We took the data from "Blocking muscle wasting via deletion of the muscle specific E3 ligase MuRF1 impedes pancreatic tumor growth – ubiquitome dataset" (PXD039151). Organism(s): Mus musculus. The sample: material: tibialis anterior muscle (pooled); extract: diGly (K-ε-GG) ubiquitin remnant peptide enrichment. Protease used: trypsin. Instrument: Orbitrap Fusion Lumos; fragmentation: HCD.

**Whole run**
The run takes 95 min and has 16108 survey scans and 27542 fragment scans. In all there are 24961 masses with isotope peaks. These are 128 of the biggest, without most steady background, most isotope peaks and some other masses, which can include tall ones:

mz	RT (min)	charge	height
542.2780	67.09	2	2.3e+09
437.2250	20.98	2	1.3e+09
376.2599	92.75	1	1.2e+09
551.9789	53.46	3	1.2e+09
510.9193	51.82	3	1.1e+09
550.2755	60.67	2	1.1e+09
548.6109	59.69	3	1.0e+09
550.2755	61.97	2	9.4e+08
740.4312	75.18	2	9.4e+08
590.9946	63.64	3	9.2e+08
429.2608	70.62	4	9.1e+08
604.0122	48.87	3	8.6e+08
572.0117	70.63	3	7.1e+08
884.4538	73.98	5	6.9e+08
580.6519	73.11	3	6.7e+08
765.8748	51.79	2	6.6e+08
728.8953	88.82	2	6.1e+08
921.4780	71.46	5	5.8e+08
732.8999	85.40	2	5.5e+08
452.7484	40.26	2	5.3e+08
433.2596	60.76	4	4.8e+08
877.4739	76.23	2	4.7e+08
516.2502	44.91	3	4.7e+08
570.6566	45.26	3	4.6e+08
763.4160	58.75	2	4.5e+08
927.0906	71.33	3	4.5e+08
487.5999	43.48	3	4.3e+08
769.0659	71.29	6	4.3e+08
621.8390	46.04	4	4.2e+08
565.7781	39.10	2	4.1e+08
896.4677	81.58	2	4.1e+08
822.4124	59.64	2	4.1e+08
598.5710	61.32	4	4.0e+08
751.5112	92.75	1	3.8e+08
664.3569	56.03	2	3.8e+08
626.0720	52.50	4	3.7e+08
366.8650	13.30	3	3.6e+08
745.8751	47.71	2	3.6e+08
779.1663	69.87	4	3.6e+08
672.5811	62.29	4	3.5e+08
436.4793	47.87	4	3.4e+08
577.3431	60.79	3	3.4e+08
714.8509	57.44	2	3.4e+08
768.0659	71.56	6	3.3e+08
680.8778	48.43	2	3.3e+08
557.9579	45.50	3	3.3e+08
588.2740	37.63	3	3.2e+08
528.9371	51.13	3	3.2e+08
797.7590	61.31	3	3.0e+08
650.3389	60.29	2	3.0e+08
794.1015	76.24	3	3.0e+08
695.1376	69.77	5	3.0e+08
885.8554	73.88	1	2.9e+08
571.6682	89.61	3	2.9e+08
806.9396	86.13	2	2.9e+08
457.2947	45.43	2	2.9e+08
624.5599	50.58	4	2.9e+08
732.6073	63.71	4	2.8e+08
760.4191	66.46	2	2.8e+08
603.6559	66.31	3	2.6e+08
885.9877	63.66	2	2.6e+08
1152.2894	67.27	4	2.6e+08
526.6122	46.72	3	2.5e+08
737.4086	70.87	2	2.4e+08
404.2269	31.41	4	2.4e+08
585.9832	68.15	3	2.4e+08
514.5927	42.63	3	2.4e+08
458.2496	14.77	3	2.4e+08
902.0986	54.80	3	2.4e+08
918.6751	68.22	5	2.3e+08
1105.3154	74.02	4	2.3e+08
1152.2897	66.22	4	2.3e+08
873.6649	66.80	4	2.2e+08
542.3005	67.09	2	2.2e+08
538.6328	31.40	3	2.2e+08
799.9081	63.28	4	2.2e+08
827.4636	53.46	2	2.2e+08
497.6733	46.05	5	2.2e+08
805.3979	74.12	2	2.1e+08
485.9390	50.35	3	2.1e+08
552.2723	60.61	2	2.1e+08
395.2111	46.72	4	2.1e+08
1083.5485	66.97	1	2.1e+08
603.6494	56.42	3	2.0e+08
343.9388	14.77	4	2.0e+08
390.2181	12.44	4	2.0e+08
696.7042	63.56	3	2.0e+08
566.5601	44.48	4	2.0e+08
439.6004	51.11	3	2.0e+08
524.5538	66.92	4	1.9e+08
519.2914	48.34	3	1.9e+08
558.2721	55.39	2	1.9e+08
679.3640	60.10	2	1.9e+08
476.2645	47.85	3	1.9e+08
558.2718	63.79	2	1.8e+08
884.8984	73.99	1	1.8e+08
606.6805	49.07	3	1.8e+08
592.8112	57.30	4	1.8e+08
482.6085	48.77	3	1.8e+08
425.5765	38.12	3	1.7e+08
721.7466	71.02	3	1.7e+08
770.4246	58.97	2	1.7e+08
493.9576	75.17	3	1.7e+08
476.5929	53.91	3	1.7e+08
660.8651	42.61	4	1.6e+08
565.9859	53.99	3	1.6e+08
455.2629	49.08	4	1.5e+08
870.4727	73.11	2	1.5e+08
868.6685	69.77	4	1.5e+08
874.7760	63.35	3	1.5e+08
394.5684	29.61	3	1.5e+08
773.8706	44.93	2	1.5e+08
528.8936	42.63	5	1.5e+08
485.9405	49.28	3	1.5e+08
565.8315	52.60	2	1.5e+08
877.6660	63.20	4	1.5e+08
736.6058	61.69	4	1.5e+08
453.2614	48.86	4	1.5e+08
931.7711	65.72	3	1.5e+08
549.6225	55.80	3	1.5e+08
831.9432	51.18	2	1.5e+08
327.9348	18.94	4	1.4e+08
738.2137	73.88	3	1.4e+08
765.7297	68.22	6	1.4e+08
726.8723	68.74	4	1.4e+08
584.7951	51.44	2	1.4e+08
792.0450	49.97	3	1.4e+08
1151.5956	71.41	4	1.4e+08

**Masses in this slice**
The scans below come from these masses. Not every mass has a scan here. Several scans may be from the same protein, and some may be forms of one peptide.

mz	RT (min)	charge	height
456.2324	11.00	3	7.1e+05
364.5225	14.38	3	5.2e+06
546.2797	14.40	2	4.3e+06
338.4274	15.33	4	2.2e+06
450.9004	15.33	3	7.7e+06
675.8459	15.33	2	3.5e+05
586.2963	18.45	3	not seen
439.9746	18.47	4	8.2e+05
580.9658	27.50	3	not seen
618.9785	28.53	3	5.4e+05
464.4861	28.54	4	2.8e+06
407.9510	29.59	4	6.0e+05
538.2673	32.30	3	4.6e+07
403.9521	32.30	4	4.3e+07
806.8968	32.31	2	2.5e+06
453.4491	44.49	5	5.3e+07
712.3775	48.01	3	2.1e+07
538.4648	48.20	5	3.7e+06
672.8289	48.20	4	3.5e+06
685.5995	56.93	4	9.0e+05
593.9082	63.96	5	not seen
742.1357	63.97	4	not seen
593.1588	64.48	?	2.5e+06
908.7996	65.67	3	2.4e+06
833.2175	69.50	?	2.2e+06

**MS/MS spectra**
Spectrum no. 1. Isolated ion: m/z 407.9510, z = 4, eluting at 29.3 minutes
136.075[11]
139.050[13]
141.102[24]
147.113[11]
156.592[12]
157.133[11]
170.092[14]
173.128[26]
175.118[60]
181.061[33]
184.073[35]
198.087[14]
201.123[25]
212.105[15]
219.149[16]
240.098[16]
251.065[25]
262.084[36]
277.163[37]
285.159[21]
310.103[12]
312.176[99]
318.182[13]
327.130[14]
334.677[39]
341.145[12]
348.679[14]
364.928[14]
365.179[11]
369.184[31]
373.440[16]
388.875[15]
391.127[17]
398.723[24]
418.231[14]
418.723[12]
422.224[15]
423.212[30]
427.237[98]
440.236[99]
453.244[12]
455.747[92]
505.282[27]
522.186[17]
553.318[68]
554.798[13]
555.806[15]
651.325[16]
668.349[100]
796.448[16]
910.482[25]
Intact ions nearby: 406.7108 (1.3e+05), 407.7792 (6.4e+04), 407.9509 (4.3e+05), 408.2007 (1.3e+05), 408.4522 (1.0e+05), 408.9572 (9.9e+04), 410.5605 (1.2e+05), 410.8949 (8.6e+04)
Explained peaks: 175.118 = y1+ +R, 312.176 = y2+ +H, 156.592 = y2++, 440.236 = y3+ +Q, 553.318 = y4+ +L, 277.163 = y4++, 668.349 = y5+ +D, 334.677 = y5++, 910.482 = y6+ +K(gg), 455.747 = y6++, 505.282 = y7++ +V, 555.806 = y8++ +T, 262.084 = b2+ +NM(ox), 391.127 = b3+ +E, 422.224 = y3-H2O+, 423.212 = y3-NH3+, 212.105 = y3-NH3++, 651.325 = y5-NH3+, 198.087 = b2-CH4SO+, 327.130 = b3-CH4SO+, 173.128 = int TV-CO, 201.123 = int TV
Hits: {"NM(ox)EQTVK(gg)DLQHR": "99%"}
From: Myosin-4 (Myh4, Q5SX39) (or a close relative)

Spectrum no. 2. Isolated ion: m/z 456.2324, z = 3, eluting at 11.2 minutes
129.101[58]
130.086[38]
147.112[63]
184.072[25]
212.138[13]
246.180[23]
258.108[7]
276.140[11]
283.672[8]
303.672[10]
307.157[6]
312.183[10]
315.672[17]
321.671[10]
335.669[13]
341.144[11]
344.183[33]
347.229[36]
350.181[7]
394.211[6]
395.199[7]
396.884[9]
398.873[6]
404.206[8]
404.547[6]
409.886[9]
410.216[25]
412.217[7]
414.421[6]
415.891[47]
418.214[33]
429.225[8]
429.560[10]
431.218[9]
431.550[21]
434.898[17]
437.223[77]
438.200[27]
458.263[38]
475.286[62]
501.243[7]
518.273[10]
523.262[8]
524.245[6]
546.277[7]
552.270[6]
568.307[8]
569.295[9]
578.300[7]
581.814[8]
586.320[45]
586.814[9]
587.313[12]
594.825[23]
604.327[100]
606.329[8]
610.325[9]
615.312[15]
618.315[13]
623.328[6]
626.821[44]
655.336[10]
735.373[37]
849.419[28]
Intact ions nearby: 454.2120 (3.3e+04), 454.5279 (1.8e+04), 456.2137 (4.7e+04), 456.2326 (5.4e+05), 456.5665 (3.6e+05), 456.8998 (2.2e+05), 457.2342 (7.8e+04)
Explained peaks: 147.112 = y1+ +K, 246.180 = y2+ +V, 347.229 = y3+ +T, 475.286 = y4+ +Q, 604.327 = y5+ +E, 735.373 = y6+ +M, 849.419 = y7+ +N, 546.277 = y8++ +K(gg), 610.325 = y9++ +K, 276.140 = b2+ +M(ox)K, 518.273 = b3+ +K(gg), 129.101 = y1-H2O+, 130.086 = y1-NH3+, 458.263 = y4-NH3+, 586.320 = y5-H2O+, 212.138 = b2-CH4SO+, 501.243 = b3-NH3+, 434.898 = p-CH4SO+++, 258.108 = int EQ
Hits: {"M(ox)KK(gg)NMEQTVK": "90%", "M(ox)K(gg)KNMEQTVK": "10%"}
From: Myosin-4 (Myh4, Q5SX39) (or a close relative)

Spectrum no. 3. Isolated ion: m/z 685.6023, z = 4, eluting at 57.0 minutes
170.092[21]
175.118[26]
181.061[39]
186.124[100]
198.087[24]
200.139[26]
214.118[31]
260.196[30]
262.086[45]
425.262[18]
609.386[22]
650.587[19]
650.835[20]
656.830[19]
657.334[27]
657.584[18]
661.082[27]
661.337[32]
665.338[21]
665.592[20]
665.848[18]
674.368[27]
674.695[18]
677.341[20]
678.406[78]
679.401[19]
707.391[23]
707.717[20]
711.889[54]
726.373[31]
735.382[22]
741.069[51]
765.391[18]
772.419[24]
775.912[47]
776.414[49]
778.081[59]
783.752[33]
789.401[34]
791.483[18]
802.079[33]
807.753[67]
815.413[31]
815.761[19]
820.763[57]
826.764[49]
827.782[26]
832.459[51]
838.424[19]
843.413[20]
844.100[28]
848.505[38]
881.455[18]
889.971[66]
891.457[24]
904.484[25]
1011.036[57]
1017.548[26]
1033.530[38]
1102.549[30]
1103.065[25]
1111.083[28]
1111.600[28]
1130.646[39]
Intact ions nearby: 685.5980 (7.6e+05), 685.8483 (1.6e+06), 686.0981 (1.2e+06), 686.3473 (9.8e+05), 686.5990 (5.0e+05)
Compared with scan 1, this peptide measures about 1110.61 Da heavier. Shared peaks include scan 1's b2+. Shifted by that mass, divided by the ion's charge: that scan's y2++ to 711.889 (y12++ here), y4++ to 832.459 (y14++ here), y5++ to 889.971 (y15++ here), y6++ to 1011.036 (y16++ here), y8++ to 1111.083 (y18++ here).
Explained peaks: 260.196 = y2+ +LK, 711.889 = y12++, 775.912 = y13++ +Q, 832.459 = y14++ +L, 889.971 = y15++ +D, 1011.036 = y16++ +K(gg), 674.368 = y16+++, 707.391 = y17+++ +V, 1111.083 = y18++ +T, 741.069 = y18+++, 783.752 = y19+++ +Q, 826.764 = y20+++ +E, 262.086 = b2+ +NM(ox), 1111.600 = y10-H2O+, 881.455 = y15-NH3++, 198.087 = b2-CH4SO+, 776.414 = y13++ iso1
Hits: {"NM(ox)EQTVK(gg)DLQHRLDEAEQLALK": "90%"}
From: Myosin-4 (Myh4, Q5SX39) (or a close relative)

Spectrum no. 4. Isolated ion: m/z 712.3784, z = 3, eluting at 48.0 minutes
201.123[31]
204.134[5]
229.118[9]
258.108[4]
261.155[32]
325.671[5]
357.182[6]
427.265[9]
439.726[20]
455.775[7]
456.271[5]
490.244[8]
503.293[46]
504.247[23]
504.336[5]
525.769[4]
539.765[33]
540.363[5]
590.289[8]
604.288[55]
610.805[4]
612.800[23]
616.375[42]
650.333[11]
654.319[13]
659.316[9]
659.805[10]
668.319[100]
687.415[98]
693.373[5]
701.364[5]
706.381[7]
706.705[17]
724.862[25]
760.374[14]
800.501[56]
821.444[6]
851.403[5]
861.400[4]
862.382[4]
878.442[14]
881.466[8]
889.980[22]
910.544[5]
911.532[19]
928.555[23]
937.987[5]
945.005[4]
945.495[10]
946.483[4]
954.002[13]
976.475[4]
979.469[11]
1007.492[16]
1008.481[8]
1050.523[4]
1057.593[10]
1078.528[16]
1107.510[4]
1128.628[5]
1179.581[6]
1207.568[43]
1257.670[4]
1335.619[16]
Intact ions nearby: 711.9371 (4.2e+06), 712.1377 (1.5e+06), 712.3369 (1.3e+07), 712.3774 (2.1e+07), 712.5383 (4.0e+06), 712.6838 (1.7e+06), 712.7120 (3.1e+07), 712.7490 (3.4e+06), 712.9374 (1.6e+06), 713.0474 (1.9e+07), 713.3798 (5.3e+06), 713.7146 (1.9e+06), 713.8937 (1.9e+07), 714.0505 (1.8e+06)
Explained peaks: 204.134 = y2+ +GK, 261.155 = y3+ +G, 503.293 = y4+ +K(gg), 616.375 = y5+ +L, 687.415 = y6+ +A, 800.501 = y7+ +L, 928.555 = y8+ +Q, 1057.593 = y9+ +E, 1128.628 = y10+ +A, 1257.670 = y11+ +E, 821.444 = y14++ +RLD, 889.980 = y15++ +H, 954.002 = y16++ +Q, 229.118 = b2+ +DL, 357.182 = b3+ +Q, 650.333 = b5+ +HR, 325.671 = b5++, 878.442 = b7+ +LD, 439.726 = b7++, 1007.492 = b8+ +E, 504.247 = b8++, 1078.528 = b9+ +A, 539.765 = b9++, 1207.568 = b10+ +E, 604.288 = b10++, 1335.619 = b11+ +Q, 668.319 = b11++, 724.862 = b12++ +L, 760.374 = b13++ +A, 937.987 = b15++ +LK(gg), 911.532 = y8-NH3+, 456.271 = y8-NH3++, 881.466 = y15-NH3++, 945.005 = y16-H2O++, 945.495 = y16-NH3++, 659.316 = b11-H2O++, 659.805 = b11-NH3++, 201.123 = a2+, 1050.523 = a9+, 706.381 = p-H2O+++, 706.705 = p-NH3+++, 258.108 = int EQ, 427.265 = int ALK(gg)
Hits: {"DLQHRLDEAEQLALK(gg)GGK": "50%", "DLQHRLDEAEQIALK(gg)GGK": "50%"}
From: Myosin-4 (Myh4, Q5SX39) (or a close relative)

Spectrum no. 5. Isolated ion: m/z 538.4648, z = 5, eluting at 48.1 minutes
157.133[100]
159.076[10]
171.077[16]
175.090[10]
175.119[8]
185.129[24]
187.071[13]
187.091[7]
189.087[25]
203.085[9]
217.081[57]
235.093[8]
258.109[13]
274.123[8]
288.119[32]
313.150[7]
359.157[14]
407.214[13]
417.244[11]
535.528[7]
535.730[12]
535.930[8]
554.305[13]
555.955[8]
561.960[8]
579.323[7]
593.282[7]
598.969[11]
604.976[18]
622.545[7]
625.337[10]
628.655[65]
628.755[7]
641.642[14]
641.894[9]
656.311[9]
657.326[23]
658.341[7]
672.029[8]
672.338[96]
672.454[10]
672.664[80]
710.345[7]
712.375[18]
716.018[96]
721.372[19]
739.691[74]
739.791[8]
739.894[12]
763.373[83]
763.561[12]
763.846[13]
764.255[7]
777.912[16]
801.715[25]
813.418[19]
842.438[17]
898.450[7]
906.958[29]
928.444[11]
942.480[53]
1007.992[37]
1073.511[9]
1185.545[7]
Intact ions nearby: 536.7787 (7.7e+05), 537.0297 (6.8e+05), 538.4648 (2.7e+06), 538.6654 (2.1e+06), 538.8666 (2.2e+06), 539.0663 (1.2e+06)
Explained peaks: 175.119 = y1+ +R, 417.244 = y3+ +LE, 554.305 = y4+ +H, 625.337 = y5+ +A, 712.375 = y6+ +S, 813.418 = y7+ +T, 407.214 = y7++, 928.444 = y8+ +D, 1185.545 = y10+ +EQ, 593.282 = y10++, 657.326 = y11++ +K, 721.372 = y12++ +K, 777.912 = y13++ +L, 842.438 = y14++ +E, 561.960 = y14+++, 906.958 = y15++ +E, 604.976 = y15+++, 942.480 = y16++ +A, 628.655 = y16+++, 1007.992 = y17++ +M, 672.338 = y17+++, 1073.511 = y18++ +M, 716.018 = y18+++, 739.691 = y19+++ +A, 763.373 = y20+++ +A, 801.715 = y21+++ +D, 185.129 = b2+ +AI, 898.450 = y15-NH3++, 656.311 = b7-H2O+, 157.133 = a2+, 159.076 = int SA, 171.077 = int TS-H2O, 175.090 = int AM-CO, 187.071 = int DA, 189.087 = int TS, 203.085 = int AM, 217.081 = int TD, 258.109 = int EQ, 274.123 = int AAM, 288.119 = int TDA, 359.157 = int TDAA
Hits: {"AITDAAMMAEELKKEQDTSAHLER": "99%"}
From: Myosin-4 (Myh4, Q5SX39) (or a close relative)

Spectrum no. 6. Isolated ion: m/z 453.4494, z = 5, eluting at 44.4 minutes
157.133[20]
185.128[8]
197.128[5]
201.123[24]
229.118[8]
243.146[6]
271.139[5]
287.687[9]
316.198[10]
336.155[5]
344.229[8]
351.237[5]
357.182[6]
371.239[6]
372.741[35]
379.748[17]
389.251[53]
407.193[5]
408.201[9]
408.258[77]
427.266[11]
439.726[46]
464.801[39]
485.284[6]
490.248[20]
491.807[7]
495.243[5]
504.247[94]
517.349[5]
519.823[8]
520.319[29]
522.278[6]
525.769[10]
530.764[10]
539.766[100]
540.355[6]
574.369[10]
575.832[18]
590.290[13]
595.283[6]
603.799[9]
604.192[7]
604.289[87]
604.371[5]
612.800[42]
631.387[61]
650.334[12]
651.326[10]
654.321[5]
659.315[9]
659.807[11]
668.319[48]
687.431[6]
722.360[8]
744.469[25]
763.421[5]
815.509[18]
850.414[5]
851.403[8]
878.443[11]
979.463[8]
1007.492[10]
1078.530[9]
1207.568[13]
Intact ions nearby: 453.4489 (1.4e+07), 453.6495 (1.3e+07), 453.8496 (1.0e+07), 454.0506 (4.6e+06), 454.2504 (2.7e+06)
Explained peaks: 389.251 = y4+, 631.387 = y5+ +K(gg), 316.198 = y5++, 744.469 = y6+ +L, 372.741 = y6++, 815.509 = y7+ +A, 408.258 = y7++, 464.801 = y8++ +L, 229.118 = b2+ +DL, 357.182 = b3+ +Q, 650.334 = b5+ +HR, 763.421 = b6+ +L, 878.443 = b7+ +D, 439.726 = b7++, 1007.492 = b8+ +E, 504.247 = b8++, 1078.530 = b9+ +A, 539.766 = b9++, 1207.568 = b10+ +E, 604.289 = b10++, 668.319 = b11++ +Q, 371.239 = y4-H2O+, 520.319 = y9-NH3++, 495.243 = b8-H2O++, 530.764 = b9-H2O++, 595.283 = b10-H2O++, 659.315 = b11-H2O++, 659.807 = b11-NH3++, 201.123 = a2+, 157.133 = int LA-CO, 185.128 = int LA, 243.146 = int GGK, 427.266 = int ALK(gg), 485.284 = int K(gg)GGK, 522.278 = int HRLD
Hits: {"DLQHRLDEAEQLALK(gg)GGKK": "45%", "DLQHRLDEAEQIALK(gg)GGKK": "45%"}
From: Myosin-4 (Myh4, Q5SX39) (or a close relative)

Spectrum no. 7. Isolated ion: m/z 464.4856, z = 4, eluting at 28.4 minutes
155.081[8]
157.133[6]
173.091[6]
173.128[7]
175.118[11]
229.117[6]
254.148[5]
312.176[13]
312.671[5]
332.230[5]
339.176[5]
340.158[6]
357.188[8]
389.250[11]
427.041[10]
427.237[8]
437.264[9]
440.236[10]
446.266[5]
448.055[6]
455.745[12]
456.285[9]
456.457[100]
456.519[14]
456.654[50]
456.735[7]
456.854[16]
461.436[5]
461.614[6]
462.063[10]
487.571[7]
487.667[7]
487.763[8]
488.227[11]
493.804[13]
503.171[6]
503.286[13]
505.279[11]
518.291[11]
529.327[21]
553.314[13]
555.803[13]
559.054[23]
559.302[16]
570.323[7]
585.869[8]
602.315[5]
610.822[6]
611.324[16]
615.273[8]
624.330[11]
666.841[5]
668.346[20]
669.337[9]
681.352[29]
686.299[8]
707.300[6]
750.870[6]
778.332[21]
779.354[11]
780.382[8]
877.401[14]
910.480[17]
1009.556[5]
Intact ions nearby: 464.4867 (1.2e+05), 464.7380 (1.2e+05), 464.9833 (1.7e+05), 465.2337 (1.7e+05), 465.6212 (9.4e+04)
Relative to scan 1, the neutral mass is about 226.14 Da heavier. Shared peaks include that scan's y2+, y3+, y4+, y5+, y6+, y6++, y7++ and y8++. Shifted by that mass: that scan's b2+ to 488.227 (b3+ here).
Explained peaks: 175.118 = y1+ +R, 312.176 = y2+ +H, 440.236 = y3+ +Q, 553.314 = y4+ +L, 668.346 = y5+ +D, 910.480 = y6+ +K(gg), 455.745 = y6++, 1009.556 = y7+ +V, 505.279 = y7++, 555.803 = y8++ +T, 357.188 = b2+ +K(gg)N, 488.227 = b3+ +M, 610.822 = y9-H2O++, 611.324 = y9-NH3++, 339.176 = b2-H2O+, 340.158 = b2-NH3+, 570.323 = int VK(gg)DL
Hits: {"K(gg)NMEQTVK(gg)DLQHR": "90%"}
From: Myosin-4 (Myh4, Q5SX39) (or a close relative)

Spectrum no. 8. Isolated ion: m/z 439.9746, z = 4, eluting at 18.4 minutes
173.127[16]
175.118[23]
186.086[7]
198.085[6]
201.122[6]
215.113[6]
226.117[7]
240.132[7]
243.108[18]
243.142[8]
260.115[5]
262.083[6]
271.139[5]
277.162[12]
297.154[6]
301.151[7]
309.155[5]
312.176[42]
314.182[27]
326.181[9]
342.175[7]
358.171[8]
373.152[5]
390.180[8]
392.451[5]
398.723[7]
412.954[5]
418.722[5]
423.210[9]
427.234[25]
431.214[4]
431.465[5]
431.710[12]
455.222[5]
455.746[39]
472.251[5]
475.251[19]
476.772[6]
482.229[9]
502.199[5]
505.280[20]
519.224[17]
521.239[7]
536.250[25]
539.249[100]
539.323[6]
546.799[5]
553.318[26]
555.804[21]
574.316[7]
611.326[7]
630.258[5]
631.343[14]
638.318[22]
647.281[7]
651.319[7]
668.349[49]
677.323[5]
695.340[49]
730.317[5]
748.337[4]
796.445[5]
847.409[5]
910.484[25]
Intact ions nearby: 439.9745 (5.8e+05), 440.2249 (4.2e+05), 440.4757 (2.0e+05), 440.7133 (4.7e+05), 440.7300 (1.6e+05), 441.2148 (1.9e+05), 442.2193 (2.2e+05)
Relative to scan 7, the neutral mass is about 98.04 Da lighter. The peaks in common include that scan's y1+, y2+, y4+, y5+, y6+, y6++, y7++ and y8++. Shifted by that mass: scan 7's b3+ to 390.180.
Explained peaks: 175.118 = y1+ +R, 312.176 = y2+ +H, 553.318 = y4+ +LQ, 277.162 = y4++, 668.349 = y5+ +D, 910.484 = y6+ +K(gg), 455.746 = y6++, 505.280 = y7++ +V, 555.804 = y8++ +T, 243.142 = b2+ +KN, 390.180 = b3+ +M(ox), 519.224 = b4+ +E, 260.115 = b4++, 647.281 = b5+ +Q, 748.337 = b6+ +T, 847.409 = b7+ +V, 423.210 = y3-NH3+, 651.319 = y5-NH3+, 546.799 = y8-H2O++, 611.326 = y9-NH3++, 226.117 = b2-NH3+, 326.181 = b3-CH4SO+, 373.152 = b3-NH3+, 455.222 = b4-CH4SO+, 502.199 = b4-NH3+, 630.258 = b5-NH3+, 730.317 = b6-H2O+, 173.127 = int TV-CO, 201.122 = int TV, 262.083 = int NM(ox), 358.171 = int K(gg)D
Hits: {"KNM(ox)EQTVK(gg)DLQHR": "99%"}
From: Myosin-4 (Myh4, Q5SX39) (or a close relative)
Probable co-eluting peptide: GGAGVGSM(ox)TK, 2+, precursor 440.71. Ions: 186.086 = b3+, 243.108 = b4+, 342.175 = b5+, 482.229 = y4+, 539.249 = y5+, 638.318 = y6+, 695.340 = y7+

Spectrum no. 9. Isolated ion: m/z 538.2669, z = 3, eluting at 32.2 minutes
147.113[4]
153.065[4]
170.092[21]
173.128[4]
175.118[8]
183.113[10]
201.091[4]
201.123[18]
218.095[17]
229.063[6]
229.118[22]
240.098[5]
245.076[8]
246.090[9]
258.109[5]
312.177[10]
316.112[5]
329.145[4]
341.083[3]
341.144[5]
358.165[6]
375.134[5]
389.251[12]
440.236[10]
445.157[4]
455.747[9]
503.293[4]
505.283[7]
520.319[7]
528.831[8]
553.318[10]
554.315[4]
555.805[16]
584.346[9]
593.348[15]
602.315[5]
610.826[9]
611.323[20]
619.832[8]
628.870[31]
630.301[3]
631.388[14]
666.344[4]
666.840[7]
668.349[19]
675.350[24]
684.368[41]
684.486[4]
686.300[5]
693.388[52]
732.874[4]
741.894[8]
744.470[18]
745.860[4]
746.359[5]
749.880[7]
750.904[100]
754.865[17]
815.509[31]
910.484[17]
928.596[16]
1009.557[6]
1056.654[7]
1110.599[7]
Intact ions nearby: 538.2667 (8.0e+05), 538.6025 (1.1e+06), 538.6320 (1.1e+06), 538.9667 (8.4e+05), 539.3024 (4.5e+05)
Relative to scan 1, the neutral mass is about 16.00 Da lighter. Recurring here: that scan's y2+, y3+, y4+, y5+, y6+, y6++, y7++ and y8++. Moved by the same mass: scan 1's b2+ to 246.090, b3+ to 375.134.
Explained peaks: 175.118 = y1+ +R, 312.177 = y2+ +H, 440.236 = y3+ +Q, 553.318 = y4+ +L, 668.349 = y5+ +D, 910.484 = y6+ +K(gg), 455.747 = y6++, 1009.557 = y7+ +V, 505.283 = y7++, 1110.599 = y8+ +T, 555.805 = y8++, 619.832 = y9++ +Q, 749.880 = y11++ +ME, 246.090 = b2+ +NM, 375.134 = b3+ +E, 610.826 = y9-H2O++, 611.323 = y9-NH3++, 675.350 = y10-H2O++, 229.063 = b2-NH3+, 218.095 = a2+
Hits: {"NMEQTVK(gg)DLQHR": "99%"}
From: Myosin-4 (Myh4, Q5SX39) (or a close relative)

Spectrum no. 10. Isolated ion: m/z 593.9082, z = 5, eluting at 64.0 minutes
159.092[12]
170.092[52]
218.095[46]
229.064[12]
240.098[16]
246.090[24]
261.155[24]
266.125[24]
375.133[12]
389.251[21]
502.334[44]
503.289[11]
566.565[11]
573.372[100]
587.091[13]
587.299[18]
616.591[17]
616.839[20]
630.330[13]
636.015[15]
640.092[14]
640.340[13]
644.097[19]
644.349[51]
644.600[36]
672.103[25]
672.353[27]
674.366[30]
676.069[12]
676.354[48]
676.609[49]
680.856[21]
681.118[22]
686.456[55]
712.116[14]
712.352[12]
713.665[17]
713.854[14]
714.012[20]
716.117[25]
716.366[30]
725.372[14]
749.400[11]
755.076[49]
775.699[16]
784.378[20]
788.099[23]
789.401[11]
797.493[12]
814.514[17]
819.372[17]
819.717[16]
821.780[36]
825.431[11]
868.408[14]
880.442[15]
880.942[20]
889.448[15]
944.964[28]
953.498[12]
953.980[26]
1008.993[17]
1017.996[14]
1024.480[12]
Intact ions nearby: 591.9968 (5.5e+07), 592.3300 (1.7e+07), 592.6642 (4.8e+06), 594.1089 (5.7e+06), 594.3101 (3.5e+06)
Explained peaks: 261.155 = y3+ +GGK, 389.251 = y4+ +K, 502.334 = y5+ +L, 573.372 = y6+ +A, 686.456 = y7+ +L, 814.514 = y8+ +Q, 636.015 = y17+++, 674.366 = y18+++ +D, 755.076 = y19+++ +K(gg), 788.099 = y20+++ +V, 821.780 = y21+++ +T, 246.090 = b2+ +NM, 375.133 = b3+ +E, 797.493 = y8-NH3+, 229.064 = b2-NH3+, 218.095 = a2+
Hits: {"NMEQTVK(gg)DLQHRLDEAEQLALKGGK": "99%"}
From: Myosin-4 (Myh4, Q5SX39) (or a close relative)

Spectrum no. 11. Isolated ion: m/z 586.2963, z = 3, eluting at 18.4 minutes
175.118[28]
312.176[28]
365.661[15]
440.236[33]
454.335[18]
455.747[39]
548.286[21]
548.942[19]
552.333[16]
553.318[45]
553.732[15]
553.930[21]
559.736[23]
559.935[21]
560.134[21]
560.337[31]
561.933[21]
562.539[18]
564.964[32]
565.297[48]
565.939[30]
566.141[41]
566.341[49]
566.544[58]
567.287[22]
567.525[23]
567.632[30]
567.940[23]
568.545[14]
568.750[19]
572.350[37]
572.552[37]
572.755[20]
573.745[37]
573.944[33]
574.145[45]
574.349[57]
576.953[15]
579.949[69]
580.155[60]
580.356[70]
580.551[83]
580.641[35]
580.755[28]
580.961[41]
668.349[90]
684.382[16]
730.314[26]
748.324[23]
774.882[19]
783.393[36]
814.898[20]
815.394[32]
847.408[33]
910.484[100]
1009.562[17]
Same neutral mass as scan 8, in a different charge state and at about the same time. Recurring here: that scan's b6+, b7+, y1+, y2+, y4+, y5+, y6+ and y6++.
Explained peaks: 175.118 = y1+ +R, 312.176 = y2+ +H, 440.236 = y3+ +Q, 553.318 = y4+ +L, 668.349 = y5+ +D, 910.484 = y6+ +K(gg), 455.747 = y6++, 1009.562 = y7+ +V, 814.898 = y12++, 748.324 = b6+, 847.408 = b7+ +V, 730.314 = b6-H2O+, 365.661 = b6-H2O++, 564.964 = p-CH4SO+++, 565.297 = p-CH4SO+++ iso1, 815.394 = y12++ iso1
Hits: {"KNM(ox)EQTVK(gg)DLQHR": "99%"}
From: Myosin-4 (Myh4, Q5SX39) (or a close relative)

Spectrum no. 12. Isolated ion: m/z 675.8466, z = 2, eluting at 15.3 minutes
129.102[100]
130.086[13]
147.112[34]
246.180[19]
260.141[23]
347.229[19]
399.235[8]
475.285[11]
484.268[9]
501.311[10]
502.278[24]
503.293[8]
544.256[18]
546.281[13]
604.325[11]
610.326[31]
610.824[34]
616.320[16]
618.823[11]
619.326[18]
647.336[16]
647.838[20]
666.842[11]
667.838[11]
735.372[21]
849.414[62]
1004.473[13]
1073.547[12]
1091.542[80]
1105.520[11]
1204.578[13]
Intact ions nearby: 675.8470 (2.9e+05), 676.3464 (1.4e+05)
Compared with scan 2, the neutral mass is about 16.00 Da lighter. The peaks in common include that scan's y2+, y3+, y4+, y5+, y6+, y7+, y8++ and y9++. Shifted by that mass: scan 2's b2+ to 260.141, b3+ to 502.278.
Explained peaks: 147.112 = y1+ +K, 246.180 = y2+ +V, 347.229 = y3+ +T, 475.285 = y4+ +Q, 604.325 = y5+ +E, 735.372 = y6+ +M, 849.414 = y7+ +N, 1091.542 = y8+ +K(gg), 546.281 = y8++, 610.326 = y9++ +K, 260.141 = b2+ +MK, 502.278 = b3+ +K(gg), 616.320 = b4+ +N, 1004.473 = b7+ +MEQ, 1105.520 = b8+ +T, 1204.578 = b9+ +V, 129.102 = y1-H2O+, 130.086 = y1-NH3+, 1073.547 = y8-H2O+, 484.268 = b3-H2O+, 544.256 = b8-H2O++, 666.842 = p-H2O++, 610.824 = y9++ iso1
Hits: {"MKK(gg)NMEQTVK": "99%"}
From: Myosin-4 (Myh4, Q5SX39) (or a close relative)

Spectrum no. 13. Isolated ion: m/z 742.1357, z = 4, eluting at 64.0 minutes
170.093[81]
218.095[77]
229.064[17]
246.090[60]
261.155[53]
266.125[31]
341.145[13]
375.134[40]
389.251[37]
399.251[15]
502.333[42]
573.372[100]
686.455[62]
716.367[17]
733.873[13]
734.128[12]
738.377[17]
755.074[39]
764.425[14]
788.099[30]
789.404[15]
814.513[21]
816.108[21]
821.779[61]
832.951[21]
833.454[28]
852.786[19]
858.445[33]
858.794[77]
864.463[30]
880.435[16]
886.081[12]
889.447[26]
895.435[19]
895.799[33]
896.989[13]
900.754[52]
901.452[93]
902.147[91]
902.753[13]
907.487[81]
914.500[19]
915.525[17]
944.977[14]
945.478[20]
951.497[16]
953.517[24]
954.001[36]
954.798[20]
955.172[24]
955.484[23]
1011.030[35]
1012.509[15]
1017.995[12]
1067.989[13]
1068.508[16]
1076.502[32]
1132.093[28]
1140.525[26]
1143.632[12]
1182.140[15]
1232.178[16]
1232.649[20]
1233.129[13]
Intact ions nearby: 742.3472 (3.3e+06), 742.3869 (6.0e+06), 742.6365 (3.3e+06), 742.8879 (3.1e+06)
Same neutral mass as scan 10, at another charge and at about the same time. Recurring here: scan 10's y4+, y5+, y6+, y7+, y8+, y19+++, y20+++ and y21+++.
Explained peaks: 261.155 = y3+ +GGK, 389.251 = y4+ +K, 502.333 = y5+ +L, 573.372 = y6+ +A, 686.455 = y7+ +L, 814.513 = y8+ +Q, 1143.632 = y11+ +EAE, 764.425 = y14++ +RLD, 832.951 = y15++ +H, 896.989 = y16++ +Q, 953.517 = y17++ +L, 1011.030 = y18++ +D, 1132.093 = y19++ +K(gg), 755.074 = y19+++, 788.099 = y20+++ +V, 1232.178 = y21++ +T, 821.779 = y21+++, 864.463 = y22+++ +Q, 907.487 = y23+++ +E, 246.090 = b2+ +NM, 375.134 = b3+ +E, 1076.502 = b17++, 1140.525 = b18++ +Q, 399.251 = y8-NH3++, 229.064 = b2-NH3+, 1067.989 = b17-NH3++, 218.095 = a2+, 266.125 = int QH, 833.454 = y15++ iso1
Hits: {"NMEQTVK(gg)DLQHRLDEAEQLALKGGK": "99%"}
From: Myosin-4 (Myh4, Q5SX39) (or a close relative)

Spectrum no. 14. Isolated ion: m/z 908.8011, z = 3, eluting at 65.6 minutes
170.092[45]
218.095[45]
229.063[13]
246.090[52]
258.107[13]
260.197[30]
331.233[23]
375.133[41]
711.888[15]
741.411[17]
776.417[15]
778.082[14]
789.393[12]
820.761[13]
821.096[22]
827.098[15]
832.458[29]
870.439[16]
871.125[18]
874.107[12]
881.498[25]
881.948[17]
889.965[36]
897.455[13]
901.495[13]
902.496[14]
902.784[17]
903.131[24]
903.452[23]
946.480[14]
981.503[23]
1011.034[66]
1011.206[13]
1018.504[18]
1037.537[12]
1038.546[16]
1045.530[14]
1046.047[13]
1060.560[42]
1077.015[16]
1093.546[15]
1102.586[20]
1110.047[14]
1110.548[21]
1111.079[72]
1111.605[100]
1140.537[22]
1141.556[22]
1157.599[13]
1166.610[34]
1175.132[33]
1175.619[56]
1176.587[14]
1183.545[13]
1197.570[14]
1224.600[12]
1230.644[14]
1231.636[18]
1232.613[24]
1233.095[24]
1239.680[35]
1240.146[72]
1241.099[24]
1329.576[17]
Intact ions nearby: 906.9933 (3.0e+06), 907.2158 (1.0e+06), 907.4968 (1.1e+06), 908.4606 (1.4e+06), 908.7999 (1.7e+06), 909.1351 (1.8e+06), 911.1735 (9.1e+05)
Explained peaks: 260.197 = y2+ +LK, 331.233 = y3+ +A, 901.495 = y8+, 711.888 = y12++, 832.458 = y14++ +LQ, 889.965 = y15++ +D, 1011.034 = y16++ +K(gg), 1060.560 = y17++ +V, 1175.132 = y19++ +QT, 246.090 = b2+ +NM, 375.133 = b3+ +E, 1140.537 = b18++, 1111.605 = y10-H2O+, 1102.586 = y18-NH3++, 1166.610 = y19-NH3++, 1230.644 = y20-H2O++, 229.063 = b2-NH3+, 218.095 = a2+, 902.784 = p-NH3+++, 258.107 = int EQ, 902.496 = y8+ iso1
Hits: {"NMEQTVK(gg)DLQHRLDEAEQLALK picked at isotope +1": "65%", "NMEQ(deam)TVK(gg)DLQHRLDEAEQLALK": "30%"}
From: Myosin-4 (Myh4, Q5SX39) (or a close relative)

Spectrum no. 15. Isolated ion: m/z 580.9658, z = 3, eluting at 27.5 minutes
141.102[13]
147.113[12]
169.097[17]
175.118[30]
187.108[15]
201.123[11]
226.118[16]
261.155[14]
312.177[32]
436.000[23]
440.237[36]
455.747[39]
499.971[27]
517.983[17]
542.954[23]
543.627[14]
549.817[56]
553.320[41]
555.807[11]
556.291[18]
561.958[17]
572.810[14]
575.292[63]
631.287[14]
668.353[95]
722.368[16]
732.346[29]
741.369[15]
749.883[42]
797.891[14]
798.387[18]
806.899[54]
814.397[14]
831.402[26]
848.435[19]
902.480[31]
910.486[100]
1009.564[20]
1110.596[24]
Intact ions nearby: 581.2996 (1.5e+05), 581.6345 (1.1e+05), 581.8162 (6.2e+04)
Against scan 7, the neutral mass is about 114.04 Da lighter. Recurring here: scan 7's y2+, y3+, y4+, y5+, y6+, y6++, y7+ and y8++.
Explained peaks: 175.118 = y1+ +R, 312.177 = y2+ +H, 440.237 = y3+ +Q, 553.320 = y4+ +L, 668.353 = y5+ +D, 910.486 = y6+ +K(gg), 455.747 = y6++, 1009.564 = y7+ +V, 1110.596 = y8+ +T, 555.807 = y8++, 749.883 = y11++ +MEQ, 806.899 = y12++ +N, 631.287 = b5+, 732.346 = b6+ +T, 831.402 = b7+ +V, 741.369 = y11-NH3++, 797.891 = y12-H2O++, 798.387 = y12-NH3++, 226.118 = b2-NH3+, 575.292 = p-NH3+++, 201.123 = int TV
Hits: {"KNMEQTVK(gg)DLQHR": "99%"}
From: Myosin-4 (Myh4, Q5SX39) (or a close relative)

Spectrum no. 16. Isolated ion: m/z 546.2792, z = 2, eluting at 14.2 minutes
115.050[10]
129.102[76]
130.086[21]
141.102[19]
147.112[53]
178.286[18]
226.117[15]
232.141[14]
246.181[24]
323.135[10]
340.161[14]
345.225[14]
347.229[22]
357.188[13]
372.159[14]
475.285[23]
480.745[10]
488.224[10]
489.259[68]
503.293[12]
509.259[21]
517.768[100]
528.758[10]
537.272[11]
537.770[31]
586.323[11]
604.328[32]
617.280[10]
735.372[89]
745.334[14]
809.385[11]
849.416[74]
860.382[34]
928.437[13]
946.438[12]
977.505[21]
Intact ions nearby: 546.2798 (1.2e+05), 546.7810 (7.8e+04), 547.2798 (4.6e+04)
Relative to scan 12, the neutral mass is about 259.13 Da lighter. Recurring here: that scan's y1+, y2+, y3+, y4+, y5+, y6+ and y7+. Moved by the same mass: that scan's b4+ to 357.188 (b2+ here), b7+ to 745.334 (b5+ here).
Explained peaks: 147.112 = y1+ +K, 246.181 = y2+ +V, 347.229 = y3+ +T, 475.285 = y4+ +Q, 604.328 = y5+ +E, 735.372 = y6+ +M, 849.416 = y7+ +N, 357.188 = b2+ +K(gg)N, 488.224 = b3+ +M, 617.280 = b4+ +E, 745.334 = b5+ +Q, 129.102 = y1-H2O+, 130.086 = y1-NH3+, 586.323 = y5-H2O+, 340.161 = b2-NH3+, 928.437 = b7-NH3+, 537.272 = p-H2O++, 537.770 = p-NH3++
Hits: {"K(gg)NMEQTVK": "99%"}
From: Myosin-4 (Myh4, Q5SX39) (or a close relative)

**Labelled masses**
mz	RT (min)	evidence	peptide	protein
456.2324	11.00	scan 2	M(ox)KK(gg)NMEQTVK (site uncertain)	Myh4 (or a close relative)
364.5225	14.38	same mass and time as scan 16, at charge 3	K(gg)NMEQTVK	Myh4 (or a close relative)
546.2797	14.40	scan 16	K(gg)NMEQTVK	Myh4 (or a close relative)
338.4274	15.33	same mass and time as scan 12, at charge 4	MKK(gg)NMEQTVK	Myh4 (or a close relative)
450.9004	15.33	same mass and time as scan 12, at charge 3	MKK(gg)NMEQTVK	Myh4 (or a close relative)
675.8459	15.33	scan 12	MKK(gg)NMEQTVK	Myh4 (or a close relative)
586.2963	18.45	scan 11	KNM(ox)EQTVK(gg)DLQHR	Myh4 (or a close relative)
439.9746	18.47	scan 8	KNM(ox)EQTVK(gg)DLQHR	Myh4 (or a close relative)
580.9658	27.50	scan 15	KNMEQTVK(gg)DLQHR	Myh4 (or a close relative)
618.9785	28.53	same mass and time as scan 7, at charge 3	K(gg)NMEQTVK(gg)DLQHR	Myh4 (or a close relative)
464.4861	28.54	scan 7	K(gg)NMEQTVK(gg)DLQHR	Myh4 (or a close relative)
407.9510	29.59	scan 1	NM(ox)EQTVK(gg)DLQHR	Myh4 (or a close relative)
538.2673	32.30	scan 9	NMEQTVK(gg)DLQHR	Myh4 (or a close relative)
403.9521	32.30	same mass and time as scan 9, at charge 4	NMEQTVK(gg)DLQHR	Myh4 (or a close relative)
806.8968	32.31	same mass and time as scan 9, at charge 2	NMEQTVK(gg)DLQHR	Myh4 (or a close relative)
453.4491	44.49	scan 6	DLQHRLDEAEQLALK(gg)GGKK (I or L uncertain)	Myh4 (or a close relative)
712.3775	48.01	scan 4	DLQHRLDEAEQLALK(gg)GGK (I or L uncertain)	Myh4 (or a close relative)
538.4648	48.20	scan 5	AITDAAMMAEELKKEQDTSAHLER	Myh4 (or a close relative)
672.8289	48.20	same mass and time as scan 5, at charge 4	AITDAAMMAEELKKEQDTSAHLER	Myh4 (or a close relative)
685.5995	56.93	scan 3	NM(ox)EQTVK(gg)DLQHRLDEAEQLALK	Myh4 (or a close relative)
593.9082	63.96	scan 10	NMEQTVK(gg)DLQHRLDEAEQLALKGGK	Myh4 (or a close relative)
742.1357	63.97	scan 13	NMEQTVK(gg)DLQHRLDEAEQLALKGGK	Myh4 (or a close relative)
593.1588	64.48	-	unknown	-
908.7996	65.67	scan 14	NMEQTVK(gg)DLQHRLDEAEQLALK picked at isotope +1 (uncertain)	Myh4 (or a close relative)
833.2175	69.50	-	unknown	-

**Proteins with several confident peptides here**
- Scans 1, 2, 3, 4, 5, 6, 7, 8, 9, 10, 11, 12, 13, 14, 15 and 16: 9 peptides of Myosin-4 (Myh4, Q5SX39). These scans cover residues 1762-1814 of its 1939 residues. Each could also come from a close relative.